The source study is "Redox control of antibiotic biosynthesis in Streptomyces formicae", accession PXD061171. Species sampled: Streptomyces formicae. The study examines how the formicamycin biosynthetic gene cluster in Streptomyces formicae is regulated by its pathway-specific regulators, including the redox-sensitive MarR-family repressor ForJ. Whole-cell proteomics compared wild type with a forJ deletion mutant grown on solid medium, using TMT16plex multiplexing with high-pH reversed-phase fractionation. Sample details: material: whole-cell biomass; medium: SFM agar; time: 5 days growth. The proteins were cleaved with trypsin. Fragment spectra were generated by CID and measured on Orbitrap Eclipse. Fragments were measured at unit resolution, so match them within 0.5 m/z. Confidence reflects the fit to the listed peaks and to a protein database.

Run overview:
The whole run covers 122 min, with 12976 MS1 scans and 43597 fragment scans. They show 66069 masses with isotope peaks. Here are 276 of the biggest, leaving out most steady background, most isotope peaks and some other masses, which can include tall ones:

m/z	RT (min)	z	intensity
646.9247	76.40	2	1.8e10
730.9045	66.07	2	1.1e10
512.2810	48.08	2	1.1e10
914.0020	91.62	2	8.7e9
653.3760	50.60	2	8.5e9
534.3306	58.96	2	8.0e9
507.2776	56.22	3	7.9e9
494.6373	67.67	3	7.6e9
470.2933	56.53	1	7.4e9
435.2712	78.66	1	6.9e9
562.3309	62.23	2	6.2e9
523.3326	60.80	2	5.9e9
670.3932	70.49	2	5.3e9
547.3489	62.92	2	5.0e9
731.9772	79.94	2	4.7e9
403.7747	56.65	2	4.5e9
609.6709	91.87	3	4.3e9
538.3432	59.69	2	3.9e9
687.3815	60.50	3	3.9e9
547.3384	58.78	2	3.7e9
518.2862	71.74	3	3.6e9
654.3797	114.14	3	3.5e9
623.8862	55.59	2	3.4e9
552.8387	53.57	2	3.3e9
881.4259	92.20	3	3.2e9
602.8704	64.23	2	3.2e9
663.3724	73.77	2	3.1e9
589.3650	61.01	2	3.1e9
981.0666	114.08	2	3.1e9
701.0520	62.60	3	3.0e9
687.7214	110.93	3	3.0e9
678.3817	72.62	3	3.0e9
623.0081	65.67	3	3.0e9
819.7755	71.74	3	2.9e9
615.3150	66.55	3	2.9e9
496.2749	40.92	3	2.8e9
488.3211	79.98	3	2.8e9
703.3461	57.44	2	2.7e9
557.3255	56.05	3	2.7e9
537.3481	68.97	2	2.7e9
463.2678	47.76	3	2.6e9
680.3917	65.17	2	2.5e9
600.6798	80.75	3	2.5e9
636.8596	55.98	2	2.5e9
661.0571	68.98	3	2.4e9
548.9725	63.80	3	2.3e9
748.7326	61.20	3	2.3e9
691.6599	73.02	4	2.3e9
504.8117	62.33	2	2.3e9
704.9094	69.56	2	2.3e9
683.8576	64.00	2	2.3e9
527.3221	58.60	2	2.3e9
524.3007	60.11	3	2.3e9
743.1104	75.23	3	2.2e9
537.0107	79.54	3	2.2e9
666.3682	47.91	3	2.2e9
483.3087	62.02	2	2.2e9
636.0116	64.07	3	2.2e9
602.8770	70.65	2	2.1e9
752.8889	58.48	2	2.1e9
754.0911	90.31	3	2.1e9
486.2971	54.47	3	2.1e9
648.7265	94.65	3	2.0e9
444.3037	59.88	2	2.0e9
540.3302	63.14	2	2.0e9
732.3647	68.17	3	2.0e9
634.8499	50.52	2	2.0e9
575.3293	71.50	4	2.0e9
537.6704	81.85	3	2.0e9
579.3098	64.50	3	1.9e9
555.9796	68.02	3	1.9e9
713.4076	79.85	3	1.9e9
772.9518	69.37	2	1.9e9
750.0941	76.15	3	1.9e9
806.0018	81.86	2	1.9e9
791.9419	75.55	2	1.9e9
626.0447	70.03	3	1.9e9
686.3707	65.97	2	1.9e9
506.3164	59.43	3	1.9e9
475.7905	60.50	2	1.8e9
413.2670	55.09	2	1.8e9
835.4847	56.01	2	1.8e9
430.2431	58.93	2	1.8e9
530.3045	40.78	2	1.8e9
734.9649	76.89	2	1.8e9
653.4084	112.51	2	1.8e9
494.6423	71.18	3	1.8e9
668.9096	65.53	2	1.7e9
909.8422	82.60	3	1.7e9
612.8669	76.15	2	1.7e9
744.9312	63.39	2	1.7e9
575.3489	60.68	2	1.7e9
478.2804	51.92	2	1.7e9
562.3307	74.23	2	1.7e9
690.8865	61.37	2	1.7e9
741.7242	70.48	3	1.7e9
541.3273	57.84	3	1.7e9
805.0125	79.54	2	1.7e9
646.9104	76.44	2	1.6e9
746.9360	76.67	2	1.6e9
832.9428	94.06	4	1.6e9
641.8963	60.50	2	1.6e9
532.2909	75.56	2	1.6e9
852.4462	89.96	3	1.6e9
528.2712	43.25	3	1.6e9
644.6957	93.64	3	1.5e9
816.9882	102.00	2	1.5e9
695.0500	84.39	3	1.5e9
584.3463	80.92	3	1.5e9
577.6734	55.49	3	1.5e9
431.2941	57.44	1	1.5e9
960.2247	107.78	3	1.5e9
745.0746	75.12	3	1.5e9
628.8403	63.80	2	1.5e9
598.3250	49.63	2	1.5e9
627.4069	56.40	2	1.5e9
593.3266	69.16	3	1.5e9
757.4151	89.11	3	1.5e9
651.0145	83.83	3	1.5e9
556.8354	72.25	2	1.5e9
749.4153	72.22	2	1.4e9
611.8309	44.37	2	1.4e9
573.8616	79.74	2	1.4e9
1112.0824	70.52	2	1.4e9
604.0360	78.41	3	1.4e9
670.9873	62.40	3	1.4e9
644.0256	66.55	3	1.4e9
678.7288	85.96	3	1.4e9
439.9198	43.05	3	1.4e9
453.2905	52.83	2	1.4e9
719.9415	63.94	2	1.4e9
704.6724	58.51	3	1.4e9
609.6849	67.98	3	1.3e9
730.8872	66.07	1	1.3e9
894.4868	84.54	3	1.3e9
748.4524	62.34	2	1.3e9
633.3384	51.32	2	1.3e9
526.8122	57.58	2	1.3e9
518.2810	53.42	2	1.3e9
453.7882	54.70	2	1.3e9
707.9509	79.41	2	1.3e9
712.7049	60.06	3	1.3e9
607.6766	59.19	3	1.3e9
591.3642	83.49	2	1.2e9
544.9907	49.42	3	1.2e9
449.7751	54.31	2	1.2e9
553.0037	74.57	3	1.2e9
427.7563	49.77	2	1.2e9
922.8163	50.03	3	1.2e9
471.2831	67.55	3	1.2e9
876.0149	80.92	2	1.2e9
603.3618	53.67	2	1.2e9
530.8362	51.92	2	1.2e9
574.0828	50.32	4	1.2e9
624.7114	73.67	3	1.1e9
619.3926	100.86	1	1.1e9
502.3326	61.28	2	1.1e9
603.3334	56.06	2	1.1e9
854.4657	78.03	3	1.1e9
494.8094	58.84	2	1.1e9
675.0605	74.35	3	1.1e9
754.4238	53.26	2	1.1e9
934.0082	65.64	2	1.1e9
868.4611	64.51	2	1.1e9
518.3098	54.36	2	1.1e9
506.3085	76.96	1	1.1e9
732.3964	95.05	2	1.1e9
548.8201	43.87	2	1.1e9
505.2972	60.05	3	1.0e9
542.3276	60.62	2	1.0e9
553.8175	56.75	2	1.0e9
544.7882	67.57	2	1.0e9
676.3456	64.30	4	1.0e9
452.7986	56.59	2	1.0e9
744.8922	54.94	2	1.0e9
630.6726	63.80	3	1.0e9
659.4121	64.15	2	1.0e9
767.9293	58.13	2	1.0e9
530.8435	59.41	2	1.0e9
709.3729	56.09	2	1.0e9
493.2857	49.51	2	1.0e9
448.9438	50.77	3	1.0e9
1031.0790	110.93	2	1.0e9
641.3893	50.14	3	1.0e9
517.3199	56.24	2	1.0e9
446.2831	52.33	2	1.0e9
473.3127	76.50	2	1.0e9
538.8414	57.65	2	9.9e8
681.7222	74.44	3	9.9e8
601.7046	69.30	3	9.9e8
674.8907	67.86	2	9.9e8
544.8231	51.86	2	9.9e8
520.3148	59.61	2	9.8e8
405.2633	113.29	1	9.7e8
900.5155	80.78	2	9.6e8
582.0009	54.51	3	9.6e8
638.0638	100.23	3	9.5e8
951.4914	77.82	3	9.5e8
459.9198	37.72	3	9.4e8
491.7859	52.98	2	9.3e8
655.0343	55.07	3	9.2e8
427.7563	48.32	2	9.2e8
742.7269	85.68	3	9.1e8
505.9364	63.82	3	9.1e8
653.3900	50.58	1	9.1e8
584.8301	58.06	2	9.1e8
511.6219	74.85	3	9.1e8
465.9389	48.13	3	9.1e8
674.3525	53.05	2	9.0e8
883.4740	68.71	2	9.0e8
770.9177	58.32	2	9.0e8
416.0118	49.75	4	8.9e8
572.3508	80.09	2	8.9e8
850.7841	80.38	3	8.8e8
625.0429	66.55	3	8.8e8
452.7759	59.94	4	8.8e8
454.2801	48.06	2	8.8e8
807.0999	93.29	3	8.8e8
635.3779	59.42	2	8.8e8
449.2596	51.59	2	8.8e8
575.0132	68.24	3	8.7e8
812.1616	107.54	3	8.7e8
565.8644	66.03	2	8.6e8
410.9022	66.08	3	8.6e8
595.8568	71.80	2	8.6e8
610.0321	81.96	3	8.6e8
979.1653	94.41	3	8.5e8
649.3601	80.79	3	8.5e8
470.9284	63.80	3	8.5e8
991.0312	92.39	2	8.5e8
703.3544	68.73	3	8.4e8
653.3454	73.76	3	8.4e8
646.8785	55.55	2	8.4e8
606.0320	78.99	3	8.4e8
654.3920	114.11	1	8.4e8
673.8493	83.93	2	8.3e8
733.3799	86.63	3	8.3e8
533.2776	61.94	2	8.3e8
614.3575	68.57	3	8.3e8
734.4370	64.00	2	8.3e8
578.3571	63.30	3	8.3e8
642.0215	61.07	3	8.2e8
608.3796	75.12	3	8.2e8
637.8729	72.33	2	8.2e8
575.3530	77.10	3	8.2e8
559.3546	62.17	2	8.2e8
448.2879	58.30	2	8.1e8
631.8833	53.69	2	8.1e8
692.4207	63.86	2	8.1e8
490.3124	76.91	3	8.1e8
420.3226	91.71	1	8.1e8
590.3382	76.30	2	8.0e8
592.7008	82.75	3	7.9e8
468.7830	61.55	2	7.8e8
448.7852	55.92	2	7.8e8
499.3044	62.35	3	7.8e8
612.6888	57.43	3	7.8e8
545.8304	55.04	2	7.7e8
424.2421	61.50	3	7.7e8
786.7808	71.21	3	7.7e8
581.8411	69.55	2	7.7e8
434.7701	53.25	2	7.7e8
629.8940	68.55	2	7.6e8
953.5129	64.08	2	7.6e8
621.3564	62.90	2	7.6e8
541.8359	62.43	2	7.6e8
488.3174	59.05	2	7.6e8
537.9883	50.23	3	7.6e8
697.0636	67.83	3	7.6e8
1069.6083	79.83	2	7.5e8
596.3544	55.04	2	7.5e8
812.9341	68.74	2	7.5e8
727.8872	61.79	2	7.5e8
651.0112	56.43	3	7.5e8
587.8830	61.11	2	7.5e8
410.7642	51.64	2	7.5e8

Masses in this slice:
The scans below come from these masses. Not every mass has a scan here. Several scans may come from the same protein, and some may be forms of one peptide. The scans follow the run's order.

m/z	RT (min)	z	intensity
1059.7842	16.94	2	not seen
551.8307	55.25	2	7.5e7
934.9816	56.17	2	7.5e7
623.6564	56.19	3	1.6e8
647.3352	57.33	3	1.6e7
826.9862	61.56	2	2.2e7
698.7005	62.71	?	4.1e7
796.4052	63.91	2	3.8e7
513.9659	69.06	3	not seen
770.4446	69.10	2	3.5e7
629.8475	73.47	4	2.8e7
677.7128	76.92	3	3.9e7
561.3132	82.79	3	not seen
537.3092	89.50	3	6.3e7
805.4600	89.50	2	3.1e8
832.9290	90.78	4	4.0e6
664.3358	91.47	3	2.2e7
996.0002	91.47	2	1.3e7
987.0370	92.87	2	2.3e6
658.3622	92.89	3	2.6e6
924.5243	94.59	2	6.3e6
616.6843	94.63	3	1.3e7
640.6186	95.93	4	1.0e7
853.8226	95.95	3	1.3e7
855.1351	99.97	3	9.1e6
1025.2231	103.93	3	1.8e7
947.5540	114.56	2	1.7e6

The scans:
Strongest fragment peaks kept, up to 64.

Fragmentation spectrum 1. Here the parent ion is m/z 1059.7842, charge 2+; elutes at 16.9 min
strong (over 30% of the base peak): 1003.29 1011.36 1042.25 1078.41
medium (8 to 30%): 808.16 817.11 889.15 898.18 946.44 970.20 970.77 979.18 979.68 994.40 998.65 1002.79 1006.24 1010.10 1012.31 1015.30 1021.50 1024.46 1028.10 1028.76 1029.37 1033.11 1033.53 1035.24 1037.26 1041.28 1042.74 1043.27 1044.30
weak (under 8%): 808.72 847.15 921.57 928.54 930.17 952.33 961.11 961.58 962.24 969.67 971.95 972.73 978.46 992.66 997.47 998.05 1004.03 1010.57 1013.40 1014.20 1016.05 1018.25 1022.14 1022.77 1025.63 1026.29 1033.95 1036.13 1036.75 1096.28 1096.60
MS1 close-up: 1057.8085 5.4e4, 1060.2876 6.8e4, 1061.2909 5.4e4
Peptide call: none found

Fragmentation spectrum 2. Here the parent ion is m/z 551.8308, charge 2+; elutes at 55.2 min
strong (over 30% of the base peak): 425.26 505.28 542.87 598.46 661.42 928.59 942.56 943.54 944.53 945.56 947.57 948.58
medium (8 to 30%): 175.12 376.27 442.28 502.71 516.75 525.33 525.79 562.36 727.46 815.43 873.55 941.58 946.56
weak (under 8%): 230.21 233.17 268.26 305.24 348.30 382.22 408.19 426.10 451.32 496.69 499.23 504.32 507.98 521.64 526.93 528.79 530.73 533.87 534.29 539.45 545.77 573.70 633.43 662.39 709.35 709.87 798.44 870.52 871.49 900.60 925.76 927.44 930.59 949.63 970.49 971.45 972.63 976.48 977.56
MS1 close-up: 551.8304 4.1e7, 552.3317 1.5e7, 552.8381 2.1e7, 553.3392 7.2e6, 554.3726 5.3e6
Peptide call: [TMTpro]-AEGVPGLR
Chance of being right: 0.99
From: Diacylglycerol O-acyltransferase (KY5_7376, A0A291QLP0)
Fragment ions: 175.12 y1; 348.30 a1; 376.27 b1; 425.26 y4-NH3; 426.10 y4-NH3 iso1; 442.28 y4; 505.28 b2; 542.87 precursor-H2O^2+; 562.36 b3; 598.46 y6; 633.43 a4; 661.42 b4; 662.39 b4 iso1; 709.35 y7-H2O; 727.46 y7; 815.43 b6; 900.60 a7; 928.59 b7

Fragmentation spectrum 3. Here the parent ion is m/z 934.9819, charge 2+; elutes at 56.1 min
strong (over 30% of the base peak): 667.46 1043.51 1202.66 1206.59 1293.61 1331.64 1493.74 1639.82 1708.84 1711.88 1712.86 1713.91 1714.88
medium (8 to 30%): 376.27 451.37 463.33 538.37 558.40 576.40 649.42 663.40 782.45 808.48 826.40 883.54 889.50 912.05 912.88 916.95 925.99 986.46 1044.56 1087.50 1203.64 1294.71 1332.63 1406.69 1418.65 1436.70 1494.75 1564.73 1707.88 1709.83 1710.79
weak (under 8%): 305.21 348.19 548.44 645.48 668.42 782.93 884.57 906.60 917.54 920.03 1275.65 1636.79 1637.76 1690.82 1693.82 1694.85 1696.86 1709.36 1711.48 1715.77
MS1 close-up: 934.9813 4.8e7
Peptide call: [TMTpro]-ASLSYC[Carbamidomethyl]TDESK[TMTpro]
Chance of being right: 0.99
From: Lipoprotein (KY5_4690c, A0A291QDR2)
Fragment ions: 348.19 a1; 376.27 b1; 451.37 y1; 463.33 b2; 538.37 y2; 548.44 a3; 558.40 b3-H2O; 576.40 b3; 645.48 b4-H2O; 649.42 y3-H2O; 663.40 b4; 667.46 y3; 668.42 y3 iso1; 782.45 y4; 808.48 b5-H2O; 826.40 b5; 883.54 y5; 884.57 y5 iso1; 925.99 precursor-H2O^2+; 986.46 b6; 1043.51 y6; 1044.56 y6 iso1; 1087.50 b7; 1202.66 b8; 1203.64 b8 iso1; 1206.59 y7; 1275.65 y8-H2O; 1293.61 y8; 1294.71 y8 iso1; 1331.64 b9; 1332.63 b9 iso1; 1406.69 y9; 1418.65 b10; 1493.74 y10; 1494.75 y10 iso1

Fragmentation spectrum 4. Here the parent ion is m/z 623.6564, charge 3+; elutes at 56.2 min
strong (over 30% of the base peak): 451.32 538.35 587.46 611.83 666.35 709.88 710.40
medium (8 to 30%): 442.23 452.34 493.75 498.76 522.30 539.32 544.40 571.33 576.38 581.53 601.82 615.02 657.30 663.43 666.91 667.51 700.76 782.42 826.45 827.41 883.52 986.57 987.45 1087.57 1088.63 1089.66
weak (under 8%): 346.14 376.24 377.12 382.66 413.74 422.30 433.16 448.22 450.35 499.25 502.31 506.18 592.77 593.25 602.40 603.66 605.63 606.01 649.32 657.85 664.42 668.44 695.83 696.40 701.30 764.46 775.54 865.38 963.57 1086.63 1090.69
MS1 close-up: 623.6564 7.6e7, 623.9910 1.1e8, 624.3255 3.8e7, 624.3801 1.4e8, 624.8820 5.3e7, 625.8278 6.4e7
The same neutral mass as scan 3, in a different charge state and at about the same time. Recurring here: scan 3's b4, b5, b6, b7, y1, y2, y4 and y5.
Peptide call: [TMTpro]-ASLSYC[Carbamidomethyl]TDESK[TMTpro]
Chance of being right: 0.99
From: Lipoprotein (KY5_4690c, A0A291QDR2)
Fragment ions: 376.24 b1; 413.74 b5^2+; 442.23 y5^2+; 451.32 y1; 452.34 y1 iso1; 493.75 b6^2+; 522.30 y6^2+; 538.35 y2; 539.32 y2 iso1; 544.40 b7^2+; 576.38 b3; 592.77 b8-H2O^2+; 601.82 b8^2+; 649.32 y3-H2O; 657.30 b9-H2O^2+; 663.43 b4; 664.42 b4 iso1; 666.35 b9^2+; 709.88 b10^2+; 764.46 y4-H2O; 782.42 y4; 826.45 b5; 827.41 b5 iso1; 883.52 y5; 986.57 b6; 987.45 b6 iso1; 1087.57 b7; 1088.63 b7 iso1

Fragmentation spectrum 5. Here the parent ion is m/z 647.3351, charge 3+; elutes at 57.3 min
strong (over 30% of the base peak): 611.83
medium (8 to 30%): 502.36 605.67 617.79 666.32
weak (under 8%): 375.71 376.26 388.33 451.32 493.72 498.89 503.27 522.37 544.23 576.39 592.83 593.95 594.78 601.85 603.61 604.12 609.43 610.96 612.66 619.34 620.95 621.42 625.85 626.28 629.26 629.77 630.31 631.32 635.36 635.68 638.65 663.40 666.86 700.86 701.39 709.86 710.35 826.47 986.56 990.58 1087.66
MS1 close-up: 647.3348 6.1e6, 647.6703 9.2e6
Against scan 3, the neutral mass is about 71.03 Da heavier. The peaks in common include that scan's b3, b5 and b6. Moved by the same mass: scan 3's y1 to 522.37 (y2 here), y2 to 609.43 (y3 here).
Peptide call: [TMTpro]-ASLSYC[Carbamidomethyl]TDESK[TMTpro]A
Chance of being right: 0.90
From: Lipoprotein (KY5_4690c, A0A291QDR2)
Fragment ions: 493.72 b6^2+; 522.37 y2; 576.39 b3; 592.83 b8-H2O^2+; 601.85 b8^2+; 609.43 y3; 666.32 b9^2+; 709.86 b10^2+; 826.47 b5; 986.56 b6

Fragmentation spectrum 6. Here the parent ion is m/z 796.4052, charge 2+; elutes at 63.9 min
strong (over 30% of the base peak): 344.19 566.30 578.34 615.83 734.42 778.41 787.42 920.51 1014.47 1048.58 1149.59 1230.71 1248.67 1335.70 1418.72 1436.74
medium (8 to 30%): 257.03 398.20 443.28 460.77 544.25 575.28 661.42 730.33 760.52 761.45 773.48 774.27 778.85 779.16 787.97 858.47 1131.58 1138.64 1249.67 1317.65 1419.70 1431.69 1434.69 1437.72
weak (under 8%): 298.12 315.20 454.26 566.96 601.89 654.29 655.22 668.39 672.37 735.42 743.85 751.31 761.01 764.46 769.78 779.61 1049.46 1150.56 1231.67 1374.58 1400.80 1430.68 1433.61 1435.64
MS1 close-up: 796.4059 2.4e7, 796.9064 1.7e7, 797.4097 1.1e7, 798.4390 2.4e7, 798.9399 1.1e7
Peptide call: [TMTpro]-SADGVWQTVSTH
Chance of being right: 0.99
From: Lipoprotein (KY5_4690c, A0A291QDR2)
Fragment ions: 257.03 y2; 344.19 y3; 443.28 y4; 544.25 y5; 578.34 b3; 654.29 y6-H2O; 672.37 y6; 734.42 b5; 735.42 b5 iso1; 787.42 precursor-H2O^2+; 858.47 y7; 920.51 b6; 1014.47 y9; 1048.58 b7; 1049.46 b7 iso1; 1131.58 b8-H2O; 1149.59 b8; 1150.56 b8 iso1; 1230.71 b9-H2O; 1248.67 b9; 1249.67 b9 iso1; 1317.65 b10-H2O; 1335.70 b10; 1418.72 b11-H2O; 1436.74 b11; 1437.72 b11 iso1

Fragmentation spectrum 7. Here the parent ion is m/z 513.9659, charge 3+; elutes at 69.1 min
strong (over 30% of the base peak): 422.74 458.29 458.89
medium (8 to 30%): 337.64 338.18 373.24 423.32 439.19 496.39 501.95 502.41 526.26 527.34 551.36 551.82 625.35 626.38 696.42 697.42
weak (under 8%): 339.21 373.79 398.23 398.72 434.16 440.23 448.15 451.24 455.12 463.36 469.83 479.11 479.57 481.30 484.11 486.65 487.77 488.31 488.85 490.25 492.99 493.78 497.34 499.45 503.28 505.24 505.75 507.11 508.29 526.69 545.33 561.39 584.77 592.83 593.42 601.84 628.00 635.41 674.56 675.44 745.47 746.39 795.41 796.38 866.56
Peptide call: [TMTpro]-GQALAVAVSTYR
Chance of being right: 0.99
From: Diacylglycerol O-acyltransferase (KY5_7376, A0A291QLP0)
Fragment ions: 338.18 y2; 373.24 b5^2+; 398.23 y7^2+; 422.74 b6^2+; 439.19 y3; 440.23 y3 iso1; 458.29 b7^2+; 526.26 y4; 551.36 b9^2+; 561.39 b3; 625.35 y5; 626.38 y5 iso1; 696.42 y6; 745.47 b5; 746.39 b5 iso1; 795.41 y7; 796.38 y7 iso1; 866.56 y8

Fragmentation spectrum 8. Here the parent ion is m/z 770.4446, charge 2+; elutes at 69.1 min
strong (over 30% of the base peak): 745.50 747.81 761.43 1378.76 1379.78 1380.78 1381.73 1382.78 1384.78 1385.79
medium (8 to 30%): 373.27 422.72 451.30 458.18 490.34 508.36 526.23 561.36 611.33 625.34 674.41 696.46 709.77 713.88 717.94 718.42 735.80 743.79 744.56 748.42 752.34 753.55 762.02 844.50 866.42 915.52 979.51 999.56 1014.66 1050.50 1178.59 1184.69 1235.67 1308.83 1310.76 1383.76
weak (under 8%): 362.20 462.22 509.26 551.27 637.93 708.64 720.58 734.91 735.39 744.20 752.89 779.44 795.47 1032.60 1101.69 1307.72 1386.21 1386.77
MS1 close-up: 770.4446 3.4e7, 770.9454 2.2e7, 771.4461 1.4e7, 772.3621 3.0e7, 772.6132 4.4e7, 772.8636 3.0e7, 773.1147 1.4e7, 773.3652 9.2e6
The same neutral mass as scan 7, at another charge and at about the same time. The peaks in common include scan 7's b3, b5, y4, y5, y6, y7 and y8.
Peptide call: [TMTpro]-GQALAVAVSTYR
Chance of being right: 0.99
From: Diacylglycerol O-acyltransferase (KY5_7376, A0A291QLP0)
Fragment ions: 362.20 b1; 462.22 a2; 490.34 b2 or y9^2+; 526.23 y4; 561.36 b3; 625.34 y5; 674.41 b4; 696.46 y6; 745.50 b5; 761.43 precursor-H2O^2+; 795.47 y7; 844.50 b6; 866.42 y8; 915.52 b7; 979.51 y9; 1014.66 b8; 1032.60 y10-H2O; 1050.50 y10; 1101.69 b9; 1178.59 y11; 1184.69 b10-H2O

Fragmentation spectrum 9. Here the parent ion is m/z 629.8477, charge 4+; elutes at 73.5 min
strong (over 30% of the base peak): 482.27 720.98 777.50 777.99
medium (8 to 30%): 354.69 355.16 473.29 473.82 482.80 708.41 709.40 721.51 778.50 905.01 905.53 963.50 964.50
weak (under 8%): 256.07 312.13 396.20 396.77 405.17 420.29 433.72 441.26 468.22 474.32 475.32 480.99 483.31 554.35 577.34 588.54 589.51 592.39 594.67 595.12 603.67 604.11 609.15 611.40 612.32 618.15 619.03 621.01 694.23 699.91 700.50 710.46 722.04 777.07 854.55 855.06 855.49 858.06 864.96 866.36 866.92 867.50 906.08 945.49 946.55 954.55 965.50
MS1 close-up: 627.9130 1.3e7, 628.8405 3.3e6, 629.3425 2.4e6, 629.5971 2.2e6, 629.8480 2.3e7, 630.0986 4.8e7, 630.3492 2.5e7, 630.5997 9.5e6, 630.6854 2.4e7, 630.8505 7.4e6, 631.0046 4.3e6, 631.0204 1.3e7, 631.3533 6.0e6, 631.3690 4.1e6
Peptide call: [TMTpro]-DPQTLARPWAIPGTPGLEHR
Chance of being right: 0.70
Alternatives: [TMTpro]-DPQTLARPWALPGTPGLEHR [0.25]
The I/L forms fit the peaks equally well.
From: 2-oxoglutarate oxidoreductase, alpha subunit (KY5_4744c, A0A291QDR7)
Fragment ions, taking the likeliest candidate: 312.13 y2; 354.69 y6^2+; 420.29 b1; 441.26 y3; 482.27 y9^2+; 554.35 y4; 611.40 y5; 708.41 y6; 709.40 y6 iso1; 720.98 b10^2+; 777.50 b11^2+; 854.55 b13^2+; 905.01 b14^2+; 945.49 y9-H2O; 963.50 y9; 964.50 y9 iso1

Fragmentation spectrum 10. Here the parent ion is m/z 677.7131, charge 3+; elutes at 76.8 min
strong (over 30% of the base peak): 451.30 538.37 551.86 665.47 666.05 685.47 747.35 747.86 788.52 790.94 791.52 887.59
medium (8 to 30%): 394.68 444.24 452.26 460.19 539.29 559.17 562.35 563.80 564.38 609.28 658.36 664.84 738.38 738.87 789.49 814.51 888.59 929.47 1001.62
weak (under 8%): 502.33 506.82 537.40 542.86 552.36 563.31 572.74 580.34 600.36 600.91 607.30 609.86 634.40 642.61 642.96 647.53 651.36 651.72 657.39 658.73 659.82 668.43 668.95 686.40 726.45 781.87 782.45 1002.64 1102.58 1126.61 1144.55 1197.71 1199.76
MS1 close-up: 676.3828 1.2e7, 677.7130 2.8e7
Peptide call: [TMTpro]-GAEIIVNTDEFSK[TMTpro]
Chance of being right: 0.99
From: 2-oxoglutarate oxidoreductase, alpha subunit (KY5_4744c, A0A291QDR7)
Fragment ions: 444.24 b6^2+; 451.30 y1; 452.26 y1 iso1; 506.82 y6-H2O^2+; 538.37 y2; 539.29 y2 iso1; 542.86 b8-H2O^2+; 551.86 b8^2+; 562.35 b3; 563.31 b3 iso1; 563.80 y7-H2O^2+; 572.74 y7^2+; 600.36 b9-H2O^2+; 609.28 b9^2+; 657.39 b4-H2O; 658.36 b4-NH3; 664.84 b10-H2O^2+; 668.43 y3-NH3; 685.47 y3; 686.40 y3 iso1; 726.45 y10-H2O^2+; 738.38 b11-H2O^2+; 747.35 b11^2+; 788.52 b5; 789.49 b5 iso1; 790.94 b12^2+; 814.51 y4; 887.59 b6; 888.59 b6 iso1; 929.47 y5; 1001.62 b7; 1002.64 b7 iso1; 1102.58 b8; 1126.61 y7-H2O; 1144.55 y7

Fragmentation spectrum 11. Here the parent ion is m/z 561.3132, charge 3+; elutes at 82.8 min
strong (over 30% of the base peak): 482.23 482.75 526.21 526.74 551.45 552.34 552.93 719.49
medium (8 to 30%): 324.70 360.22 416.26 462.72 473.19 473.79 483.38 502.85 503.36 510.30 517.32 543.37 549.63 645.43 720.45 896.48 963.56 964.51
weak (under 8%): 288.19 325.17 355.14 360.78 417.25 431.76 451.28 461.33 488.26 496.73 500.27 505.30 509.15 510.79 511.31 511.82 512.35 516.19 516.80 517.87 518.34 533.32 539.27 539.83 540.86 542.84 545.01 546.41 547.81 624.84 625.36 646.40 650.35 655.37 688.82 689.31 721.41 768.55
Peptide call: [TMTpro]-FVPAPDTSFGALR
Chance of being right: 0.95
From: Cobyric acid synthase (cobQ, A0A291Q5K4)
Fragment ions: 288.19 y2; 360.22 b4^2+; 416.26 y4; 417.25 y4 iso1; 482.23 y9^2+; 551.45 b2; 650.35 y6; 719.49 b4; 720.45 b4 iso1; 963.56 y9

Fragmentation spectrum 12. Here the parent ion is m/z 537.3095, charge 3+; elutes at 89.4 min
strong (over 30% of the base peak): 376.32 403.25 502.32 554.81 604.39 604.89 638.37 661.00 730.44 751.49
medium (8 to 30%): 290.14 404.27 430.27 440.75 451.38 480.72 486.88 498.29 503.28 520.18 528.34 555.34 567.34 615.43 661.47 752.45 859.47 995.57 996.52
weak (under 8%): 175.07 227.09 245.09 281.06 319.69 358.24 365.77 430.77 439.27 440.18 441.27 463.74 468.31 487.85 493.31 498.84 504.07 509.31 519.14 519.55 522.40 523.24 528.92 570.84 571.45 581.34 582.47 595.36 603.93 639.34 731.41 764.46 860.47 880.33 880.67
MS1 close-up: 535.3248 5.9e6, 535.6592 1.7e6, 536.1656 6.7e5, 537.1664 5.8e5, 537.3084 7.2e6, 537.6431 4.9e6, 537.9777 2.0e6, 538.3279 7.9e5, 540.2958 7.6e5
Peptide call: [TMTpro]-YVAIEDIVIDR
Chance of being right: 0.99
From: Uncharacterized protein (KY5_6404c, A0A291QIL1)
Fragment ions: 175.07 y1; 290.14 y2; 365.77 y6^2+; 376.32 b4^2+; 403.25 y3; 404.27 y3 iso1; 430.27 y7^2+; 440.75 b5^2+; 468.31 b1; 486.88 y8^2+; 498.29 b6^2+; 502.32 y4; 503.28 y4 iso1; 522.40 y9^2+; 554.81 b7^2+; 567.34 b2; 595.36 b8-H2O^2+; 604.39 b8^2+; 615.43 y5; 638.37 b3; 639.34 b3 iso1; 661.00 b9^2+; 730.44 y6; 731.41 y6 iso1; 751.49 b4; 752.45 b4 iso1; 859.47 y7; 860.47 y7 iso1; 880.67 b5; 995.57 b6; 996.52 b6 iso1

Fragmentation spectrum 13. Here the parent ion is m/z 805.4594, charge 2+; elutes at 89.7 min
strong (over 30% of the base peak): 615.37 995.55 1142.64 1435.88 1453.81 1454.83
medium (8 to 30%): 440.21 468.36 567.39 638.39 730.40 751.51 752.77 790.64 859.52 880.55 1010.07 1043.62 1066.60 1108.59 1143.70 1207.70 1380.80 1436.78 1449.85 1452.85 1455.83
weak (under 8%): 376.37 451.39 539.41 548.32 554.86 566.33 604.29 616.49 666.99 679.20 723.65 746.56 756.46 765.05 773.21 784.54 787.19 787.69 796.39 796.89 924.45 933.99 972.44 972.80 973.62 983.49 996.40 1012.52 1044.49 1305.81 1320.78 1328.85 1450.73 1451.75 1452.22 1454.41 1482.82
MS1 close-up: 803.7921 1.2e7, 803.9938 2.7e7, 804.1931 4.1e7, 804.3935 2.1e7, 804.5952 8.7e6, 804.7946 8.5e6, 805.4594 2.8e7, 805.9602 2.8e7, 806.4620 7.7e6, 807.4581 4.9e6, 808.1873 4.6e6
Same neutral mass as scan 12, in a different charge state and at about the same time. Shared peaks include that scan's b2, b3, b4, b5, b6, y5, y6 and y7.
Peptide call: [TMTpro]-YVAIEDIVIDR
Chance of being right: 0.99
From: Uncharacterized protein (KY5_6404c, A0A291QIL1)
Fragment ions: 440.21 a1; 468.36 b1; 539.41 a2; 567.39 b2; 615.37 y5; 616.49 y5 iso1; 638.39 b3; 730.40 y6; 751.51 b4; 859.52 y7; 880.55 b5; 995.55 b6; 996.40 b6 iso1; 1043.62 y9; 1044.49 y9 iso1; 1108.59 b7; 1142.64 y10; 1143.70 y10 iso1; 1207.70 b8; 1320.78 b9; 1435.88 b10; 1436.78 b10 iso1

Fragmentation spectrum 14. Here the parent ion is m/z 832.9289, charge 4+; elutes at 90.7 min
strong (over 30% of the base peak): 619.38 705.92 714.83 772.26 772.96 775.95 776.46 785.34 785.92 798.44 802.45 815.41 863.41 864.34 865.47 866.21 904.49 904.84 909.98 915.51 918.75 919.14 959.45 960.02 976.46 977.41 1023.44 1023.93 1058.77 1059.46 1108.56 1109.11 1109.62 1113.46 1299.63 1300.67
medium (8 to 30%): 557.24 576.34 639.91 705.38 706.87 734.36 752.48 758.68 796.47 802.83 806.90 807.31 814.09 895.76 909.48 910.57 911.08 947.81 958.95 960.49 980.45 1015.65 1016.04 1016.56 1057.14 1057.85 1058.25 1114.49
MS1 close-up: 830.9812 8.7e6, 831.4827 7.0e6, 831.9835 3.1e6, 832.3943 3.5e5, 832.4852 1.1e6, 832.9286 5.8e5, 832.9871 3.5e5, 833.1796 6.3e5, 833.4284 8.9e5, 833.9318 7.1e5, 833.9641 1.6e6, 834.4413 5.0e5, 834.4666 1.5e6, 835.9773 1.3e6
Peptide call: [TMTpro]-AAEGRPVLGIC[Carbamidomethyl]GGFQVLGEHIEDEVESR
Chance of being right: 0.99
From: Cobyric acid synthase (cobQ, A0A291Q5K4)
Fragment ions: 576.34 b3; 619.38 y5; 734.36 y6; 785.34 b20^3+; 815.41 y22^3+; 863.41 y7; 864.34 y7 iso1; 909.98 b15^2+; 918.75 y25^3+; 958.95 b16^2+; 976.46 y8; 980.45 b25^3+; 1015.65 b17^2+; 1023.44 b26^3+; 1108.56 b19^2+; 1113.46 y9; 1299.63 y11

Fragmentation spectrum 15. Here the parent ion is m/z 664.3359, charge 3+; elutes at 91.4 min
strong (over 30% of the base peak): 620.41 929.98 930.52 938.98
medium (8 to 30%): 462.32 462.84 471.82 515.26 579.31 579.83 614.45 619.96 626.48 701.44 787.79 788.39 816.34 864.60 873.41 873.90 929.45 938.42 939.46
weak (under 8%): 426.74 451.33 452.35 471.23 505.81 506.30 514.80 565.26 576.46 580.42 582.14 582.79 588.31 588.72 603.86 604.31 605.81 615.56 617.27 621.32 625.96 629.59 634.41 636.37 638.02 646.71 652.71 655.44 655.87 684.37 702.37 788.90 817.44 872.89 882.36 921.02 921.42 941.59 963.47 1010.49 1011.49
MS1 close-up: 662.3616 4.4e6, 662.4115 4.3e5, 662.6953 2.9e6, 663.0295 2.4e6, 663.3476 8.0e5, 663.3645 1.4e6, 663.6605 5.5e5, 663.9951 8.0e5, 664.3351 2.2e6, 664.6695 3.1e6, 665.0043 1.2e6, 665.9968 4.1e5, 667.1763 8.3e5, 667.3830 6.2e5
Peptide call: [TMTpro]-FTSETASFGNDLSTLP
Chance of being right: 0.90
From: 2-oxoglutarate oxidoreductase, alpha subunit (KY5_4744c, A0A291QDR7)
Fragment ions: 579.31 b8-H2O^2+; 787.79 b12^2+; 816.34 y8; 817.44 y8 iso1; 929.45 b15-H2O^2+; 938.42 b15^2+; 941.59 b6; 963.47 y9

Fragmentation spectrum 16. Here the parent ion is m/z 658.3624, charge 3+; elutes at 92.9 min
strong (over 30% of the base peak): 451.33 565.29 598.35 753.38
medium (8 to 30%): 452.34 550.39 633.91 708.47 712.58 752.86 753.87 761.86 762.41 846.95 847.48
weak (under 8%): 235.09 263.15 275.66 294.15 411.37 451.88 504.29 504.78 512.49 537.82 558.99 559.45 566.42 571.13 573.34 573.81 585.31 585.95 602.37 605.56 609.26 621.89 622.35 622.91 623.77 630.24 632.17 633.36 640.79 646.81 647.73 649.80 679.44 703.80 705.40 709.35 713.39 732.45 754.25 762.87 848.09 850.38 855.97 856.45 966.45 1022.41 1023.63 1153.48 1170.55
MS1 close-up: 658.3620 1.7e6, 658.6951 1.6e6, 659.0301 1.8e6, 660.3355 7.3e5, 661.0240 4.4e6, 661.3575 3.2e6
Peptide call: VYPGTDVAYWIGTVK[TMTpro]
Chance of being right: 0.99
From: Uncharacterized protein (KY5_6404c, A0A291QIL1)
Fragment ions: 235.09 a2; 263.15 b2; 451.33 y1; 550.39 y2; 585.95 y7^2+; 708.47 y4; 709.35 y4 iso1; 712.58 b13^2+; 732.45 b7; 752.86 b14-H2O^2+; 761.86 b14^2+; 846.95 y13-H2O^2+; 855.97 y13^2+; 966.45 b9; 1170.55 y7

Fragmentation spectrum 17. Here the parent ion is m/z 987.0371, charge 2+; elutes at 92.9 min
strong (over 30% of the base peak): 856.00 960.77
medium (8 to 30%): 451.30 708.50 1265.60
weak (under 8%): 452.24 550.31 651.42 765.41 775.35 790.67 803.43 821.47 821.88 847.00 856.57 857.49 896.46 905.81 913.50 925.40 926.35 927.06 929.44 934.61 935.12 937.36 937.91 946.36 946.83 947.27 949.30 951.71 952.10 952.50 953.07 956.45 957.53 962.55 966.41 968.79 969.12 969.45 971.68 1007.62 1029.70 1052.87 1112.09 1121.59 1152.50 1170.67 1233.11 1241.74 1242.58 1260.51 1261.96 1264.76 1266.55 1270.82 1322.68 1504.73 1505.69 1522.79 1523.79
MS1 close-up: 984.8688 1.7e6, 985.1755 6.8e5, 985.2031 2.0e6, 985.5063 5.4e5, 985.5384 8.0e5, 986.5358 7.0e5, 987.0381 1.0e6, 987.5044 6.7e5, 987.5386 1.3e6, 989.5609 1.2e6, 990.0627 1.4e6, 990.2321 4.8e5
The same neutral mass as scan 16, at another charge and at about the same time. The peaks in common include scan 16's b9, y1, y2, y4, y7 and y13^2+.
Peptide call: VYPGTDVAYWIGTVK[TMTpro]
Chance of being right: 0.99
From: Uncharacterized protein (KY5_6404c, A0A291QIL1)
Fragment ions: 451.30 y1; 452.24 y1 iso1; 550.31 y2; 651.42 y3; 708.50 y4; 803.43 b8; 821.47 y5; 856.00 y13^2+; 966.41 b9; 1007.62 y6; 1152.50 b10; 1170.67 y7; 1241.74 y8; 1242.58 y8 iso1; 1265.60 b11; 1266.55 b11 iso1; 1322.68 b12; 1504.73 b14-H2O; 1505.69 b14-H2O iso1; 1522.79 b14; 1523.79 b14 iso1

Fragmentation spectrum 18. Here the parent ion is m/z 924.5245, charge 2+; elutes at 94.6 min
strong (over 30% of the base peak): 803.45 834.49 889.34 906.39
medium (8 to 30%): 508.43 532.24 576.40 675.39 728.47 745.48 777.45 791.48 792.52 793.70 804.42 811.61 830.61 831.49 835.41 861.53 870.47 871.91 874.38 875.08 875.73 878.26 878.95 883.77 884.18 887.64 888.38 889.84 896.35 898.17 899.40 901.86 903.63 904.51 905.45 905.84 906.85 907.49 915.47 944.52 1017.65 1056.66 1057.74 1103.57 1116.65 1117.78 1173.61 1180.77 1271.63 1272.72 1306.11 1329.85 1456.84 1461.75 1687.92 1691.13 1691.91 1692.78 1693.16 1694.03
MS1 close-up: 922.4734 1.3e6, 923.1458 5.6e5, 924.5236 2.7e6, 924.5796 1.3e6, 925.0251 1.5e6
Peptide call: [TMTpro]-SALVEEAVSVGDLVR
Chance of being right: 0.80
From: Trk system potassium uptake protein TrkA (KY5_6007c, A0A291QHV8), if the peptide is right
Fragment ions: 576.40 b3; 675.39 b4; 745.48 y7; 905.45 a6; 1103.57 b8; 1173.61 y11; 1271.63 b10-H2O; 1272.72 y12; 1456.84 y14; 1461.75 b12

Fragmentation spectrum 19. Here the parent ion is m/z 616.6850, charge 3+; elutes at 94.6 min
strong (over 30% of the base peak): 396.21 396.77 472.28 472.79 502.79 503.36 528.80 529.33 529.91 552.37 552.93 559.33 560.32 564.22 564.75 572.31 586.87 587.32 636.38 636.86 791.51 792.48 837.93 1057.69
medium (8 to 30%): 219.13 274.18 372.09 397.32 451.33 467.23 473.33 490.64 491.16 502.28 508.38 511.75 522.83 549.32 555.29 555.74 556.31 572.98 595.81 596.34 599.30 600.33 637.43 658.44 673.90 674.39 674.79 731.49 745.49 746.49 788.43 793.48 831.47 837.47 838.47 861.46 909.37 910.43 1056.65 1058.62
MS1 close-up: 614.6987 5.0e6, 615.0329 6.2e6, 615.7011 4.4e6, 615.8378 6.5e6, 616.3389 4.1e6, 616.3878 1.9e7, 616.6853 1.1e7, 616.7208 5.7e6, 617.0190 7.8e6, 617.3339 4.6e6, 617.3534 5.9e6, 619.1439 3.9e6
Peptide call: [TMTpro]-SALVEEAVSVGDLVR
Chance of being right: 0.90
From: Trk system potassium uptake protein TrkA (KY5_6007c, A0A291QHV8)
Fragment ions: 274.18 y2; 502.28 y4; 502.79 b7^2+; 522.83 y10^2+; 552.37 b8^2+; 559.33 y5; 560.32 y5 iso1; 587.32 y11^2+; 595.81 b9^2+; 636.86 y12^2+; 658.44 y6; 673.90 b11^2+; 731.49 b12^2+; 745.49 y7; 788.43 b13^2+; 837.93 b14^2+

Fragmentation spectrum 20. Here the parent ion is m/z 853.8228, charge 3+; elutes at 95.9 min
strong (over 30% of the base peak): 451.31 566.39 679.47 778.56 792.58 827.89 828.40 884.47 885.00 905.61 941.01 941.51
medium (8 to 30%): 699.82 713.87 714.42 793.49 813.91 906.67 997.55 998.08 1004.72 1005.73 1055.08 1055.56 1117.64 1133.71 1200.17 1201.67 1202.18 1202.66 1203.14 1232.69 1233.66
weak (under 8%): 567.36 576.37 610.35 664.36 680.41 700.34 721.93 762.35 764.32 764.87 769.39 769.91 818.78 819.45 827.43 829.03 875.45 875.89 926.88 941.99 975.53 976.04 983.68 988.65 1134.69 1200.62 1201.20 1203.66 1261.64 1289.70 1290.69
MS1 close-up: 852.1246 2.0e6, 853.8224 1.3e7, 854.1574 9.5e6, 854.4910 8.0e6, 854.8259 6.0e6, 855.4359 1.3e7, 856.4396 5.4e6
Peptide call: [TMTpro]-SIAGELLEN[Deamidated]GHEVLLIDK[TMTpro]
Chance of being right: 0.99
From: Trk system potassium uptake protein TrkA (KY5_6007c, A0A291QHV8)
Fragment ions: 451.31 y1; 566.39 y2; 576.37 b3; 664.36 y9^2+; 679.47 y3; 680.41 y3 iso1; 713.87 b11^2+; 721.93 y10^2+; 762.35 b5; 769.39 b12-H2O^2+; 778.56 b12^2+; 792.58 y4; 793.49 y4 iso1; 827.89 b13^2+; 884.47 b14^2+; 905.61 y5; 906.67 y5 iso1; 941.01 b15^2+; 988.65 b7; 997.55 b16^2+; 1004.72 y6; 1005.73 y6 iso1; 1055.08 b17^2+; 1117.64 b8; 1133.71 y7; 1134.69 y7 iso1; 1232.69 b9; 1233.66 b9 iso1; 1289.70 b10; 1290.69 b10 iso1

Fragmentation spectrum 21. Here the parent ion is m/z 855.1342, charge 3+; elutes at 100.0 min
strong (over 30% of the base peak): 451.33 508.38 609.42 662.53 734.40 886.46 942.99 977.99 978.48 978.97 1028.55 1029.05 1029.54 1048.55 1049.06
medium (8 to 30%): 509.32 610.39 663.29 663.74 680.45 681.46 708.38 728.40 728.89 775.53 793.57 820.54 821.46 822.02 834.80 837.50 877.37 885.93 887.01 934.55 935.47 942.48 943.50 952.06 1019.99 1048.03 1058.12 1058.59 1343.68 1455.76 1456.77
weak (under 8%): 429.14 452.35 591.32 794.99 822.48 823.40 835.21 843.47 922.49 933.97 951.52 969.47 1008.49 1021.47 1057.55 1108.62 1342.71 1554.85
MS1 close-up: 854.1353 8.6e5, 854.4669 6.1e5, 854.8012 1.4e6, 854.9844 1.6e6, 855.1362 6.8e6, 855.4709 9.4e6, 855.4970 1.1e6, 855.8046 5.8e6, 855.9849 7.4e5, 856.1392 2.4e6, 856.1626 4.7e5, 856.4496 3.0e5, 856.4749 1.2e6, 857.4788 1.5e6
Peptide call: [TMTpro]-ETTGGALSGTYLWELATGK[TMTpro]
Chance of being right: 0.99
From: Uncharacterized protein (KY5_0027, A0A291Q0M4)
Fragment ions: 451.33 y1; 452.35 y1 iso1; 508.38 y2; 509.32 y2 iso1; 591.32 y3-H2O; 609.42 y3; 610.39 y3 iso1; 680.45 y4; 681.46 y4 iso1; 728.40 b12^2+; 775.53 y5-H2O; 793.57 y5; 821.46 b6; 885.93 b14^2+; 922.49 y6; 934.55 b7; 942.48 b15^2+; 978.48 b16^2+; 1021.47 b8; 1028.55 b17^2+; 1048.03 b18-H2O^2+; 1108.62 y7; 1342.71 b11; 1455.76 b12

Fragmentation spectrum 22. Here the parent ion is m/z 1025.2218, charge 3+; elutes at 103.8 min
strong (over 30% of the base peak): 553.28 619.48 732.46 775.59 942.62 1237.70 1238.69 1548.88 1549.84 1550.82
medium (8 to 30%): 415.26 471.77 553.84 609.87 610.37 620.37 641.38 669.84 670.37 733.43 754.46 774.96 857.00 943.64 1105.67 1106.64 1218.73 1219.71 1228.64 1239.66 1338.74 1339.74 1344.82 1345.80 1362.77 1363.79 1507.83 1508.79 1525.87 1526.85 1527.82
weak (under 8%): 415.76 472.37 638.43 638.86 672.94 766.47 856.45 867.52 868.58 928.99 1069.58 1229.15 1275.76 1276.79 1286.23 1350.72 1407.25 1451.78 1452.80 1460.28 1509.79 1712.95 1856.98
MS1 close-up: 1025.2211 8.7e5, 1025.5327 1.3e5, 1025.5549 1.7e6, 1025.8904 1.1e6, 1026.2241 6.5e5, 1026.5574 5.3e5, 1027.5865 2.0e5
Peptide call: [TMTpro]-QADLPLYLGSYPITPASDILHELSR
Chance of being right: 0.99
From: 2-oxoglutarate oxidoreductase, alpha subunit (KY5_4744c, A0A291QDR7)
Fragment ions: 415.26 b5^2+; 553.28 b7^2+; 609.87 b8^2+; 638.43 b9^2+; 641.38 y5; 669.84 y12^2+; 732.46 b4; 733.43 b4 iso1; 754.46 y6; 774.96 y14^2+; 856.45 y15^2+; 867.52 y7; 868.58 b13^2+; 942.62 b6; 943.64 b6 iso1; 1069.58 y9; 1105.67 b7; 1106.64 b7 iso1; 1218.73 b8; 1228.64 y22^2+; 1237.70 y11; 1238.69 y11 iso1; 1275.76 b9; 1276.79 b9 iso1; 1338.74 y12; 1339.74 y12 iso1; 1344.82 b10-H2O; 1362.77 b10; 1363.79 b10 iso1; 1407.25 b23^2+; 1451.78 y13; 1452.80 y13 iso1; 1507.83 b11-H2O; 1508.79 b11-NH3; 1509.79 b11-NH3 iso1; 1525.87 b11; 1526.85 b11 iso1; 1548.88 y14; 1549.84 y14 iso1

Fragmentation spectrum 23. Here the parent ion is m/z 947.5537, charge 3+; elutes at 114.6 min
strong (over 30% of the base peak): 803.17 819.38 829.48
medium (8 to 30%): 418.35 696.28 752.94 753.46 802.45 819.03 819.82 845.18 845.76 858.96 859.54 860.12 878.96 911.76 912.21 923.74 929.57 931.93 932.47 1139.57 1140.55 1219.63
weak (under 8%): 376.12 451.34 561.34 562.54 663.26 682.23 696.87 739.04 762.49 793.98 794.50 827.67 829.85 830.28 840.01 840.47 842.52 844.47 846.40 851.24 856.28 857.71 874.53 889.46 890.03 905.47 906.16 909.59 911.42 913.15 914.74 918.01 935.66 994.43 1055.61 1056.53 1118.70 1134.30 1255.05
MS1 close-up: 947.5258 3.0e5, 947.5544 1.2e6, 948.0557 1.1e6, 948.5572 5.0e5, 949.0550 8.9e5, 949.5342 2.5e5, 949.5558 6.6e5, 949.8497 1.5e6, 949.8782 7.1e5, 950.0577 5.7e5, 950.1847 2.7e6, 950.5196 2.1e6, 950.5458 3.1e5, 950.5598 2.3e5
Peptide call: no confident match

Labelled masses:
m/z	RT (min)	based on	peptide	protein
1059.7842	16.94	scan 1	no label	-
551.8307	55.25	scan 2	[TMTpro]-AEGVPGLR	Diacylglycerol O-acyltransferase (A0A291QLP0)
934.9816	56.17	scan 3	[TMTpro]-ASLSYC[Carbamidomethyl]TDESK[TMTpro]	Lipoprotein (A0A291QDR2)
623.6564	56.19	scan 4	[TMTpro]-ASLSYC[Carbamidomethyl]TDESK[TMTpro]	Lipoprotein (A0A291QDR2)
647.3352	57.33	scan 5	[TMTpro]-ASLSYC[Carbamidomethyl]TDESK[TMTpro]A	Lipoprotein (A0A291QDR2)
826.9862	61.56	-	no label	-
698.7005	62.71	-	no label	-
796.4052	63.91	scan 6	[TMTpro]-SADGVWQTVSTH	Lipoprotein (A0A291QDR2)
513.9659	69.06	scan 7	[TMTpro]-GQALAVAVSTYR	Diacylglycerol O-acyltransferase (A0A291QLP0)
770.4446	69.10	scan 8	[TMTpro]-GQALAVAVSTYR	Diacylglycerol O-acyltransferase (A0A291QLP0)
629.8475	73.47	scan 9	[TMTpro]-DPQTLARPWAIPGTPGLEHR (I or L uncertain)	2-oxoglutarate oxidoreductase, alpha subunit (A0A291QDR7)
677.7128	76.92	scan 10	[TMTpro]-GAEIIVNTDEFSK[TMTpro]	2-oxoglutarate oxidoreductase, alpha subunit (A0A291QDR7)
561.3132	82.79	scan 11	[TMTpro]-FVPAPDTSFGALR	cobQ
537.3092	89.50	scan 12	[TMTpro]-YVAIEDIVIDR	Uncharacterized protein (A0A291QIL1)
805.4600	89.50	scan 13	[TMTpro]-YVAIEDIVIDR	Uncharacterized protein (A0A291QIL1)
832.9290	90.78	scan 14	[TMTpro]-AAEGRPVLGIC[Carbamidomethyl]GGFQVLGEHIEDEVESR	cobQ
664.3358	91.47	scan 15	[TMTpro]-FTSETASFGNDLSTLP	2-oxoglutarate oxidoreductase, alpha subunit (A0A291QDR7)
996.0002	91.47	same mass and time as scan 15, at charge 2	[TMTpro]-FTSETASFGNDLSTLP	2-oxoglutarate oxidoreductase, alpha subunit (A0A291QDR7)
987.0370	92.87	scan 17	VYPGTDVAYWIGTVK[TMTpro]	Uncharacterized protein (A0A291QIL1)
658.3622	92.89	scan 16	VYPGTDVAYWIGTVK[TMTpro]	Uncharacterized protein (A0A291QIL1)
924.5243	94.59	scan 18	[TMTpro]-SALVEEAVSVGDLVR (uncertain)	Trk system potassium uptake protein TrkA (A0A291QHV8), if the peptide is right
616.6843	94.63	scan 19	[TMTpro]-SALVEEAVSVGDLVR	Trk system potassium uptake protein TrkA (A0A291QHV8)
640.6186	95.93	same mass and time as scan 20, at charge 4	[TMTpro]-SIAGELLEN[Deamidated]GHEVLLIDK[TMTpro]	Trk system potassium uptake protein TrkA (A0A291QHV8)
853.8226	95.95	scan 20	[TMTpro]-SIAGELLEN[Deamidated]GHEVLLIDK[TMTpro]	Trk system potassium uptake protein TrkA (A0A291QHV8)
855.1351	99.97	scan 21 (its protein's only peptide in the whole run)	[TMTpro]-ETTGGALSGTYLWELATGK[TMTpro]	Uncharacterized protein (A0A291Q0M4) (rests on one peptide)
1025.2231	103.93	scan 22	[TMTpro]-QADLPLYLGSYPITPASDILHELSR	2-oxoglutarate oxidoreductase, alpha subunit (A0A291QDR7)
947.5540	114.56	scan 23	no label	-

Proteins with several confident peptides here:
- Scans 2, 7 and 8: 2 peptides of Diacylglycerol O-acyltransferase (KY5_7376, A0A291QLP0). These scans cover residues 28-35 and 369-380 of its 428 residues.
- Scans 3, 4, 5 and 6: 3 peptides of Lipoprotein (KY5_4690c, A0A291QDR2). These scans cover residues 165-176 and 206-217 of its 225 residues.
- Scans 9, 10, 15 and 22: 4 peptides of 2-oxoglutarate oxidoreductase, alpha subunit (KY5_4744c, A0A291QDR7). These scans cover residues 54-69, 125-137, 278-302 and 475-494 of its 642 residues.
- Scans 11 and 14: 2 peptides of Cobyric acid synthase (cobQ, A0A291Q5K4). These scans cover residues 331-358 and 449-461 of its 518 residues.
- Scans 12, 13, 16 and 17: 2 peptides of Uncharacterized protein (KY5_6404c, A0A291QIL1). These scans cover residues 77-87 and 96-110 of its 142 residues.
- Scans 19 and 20: 2 peptides of Trk system potassium uptake protein TrkA (KY5_6007c, A0A291QHV8). These scans cover residues 14-31 and 124-138 of its 225 residues. Scan 18 may belong here too.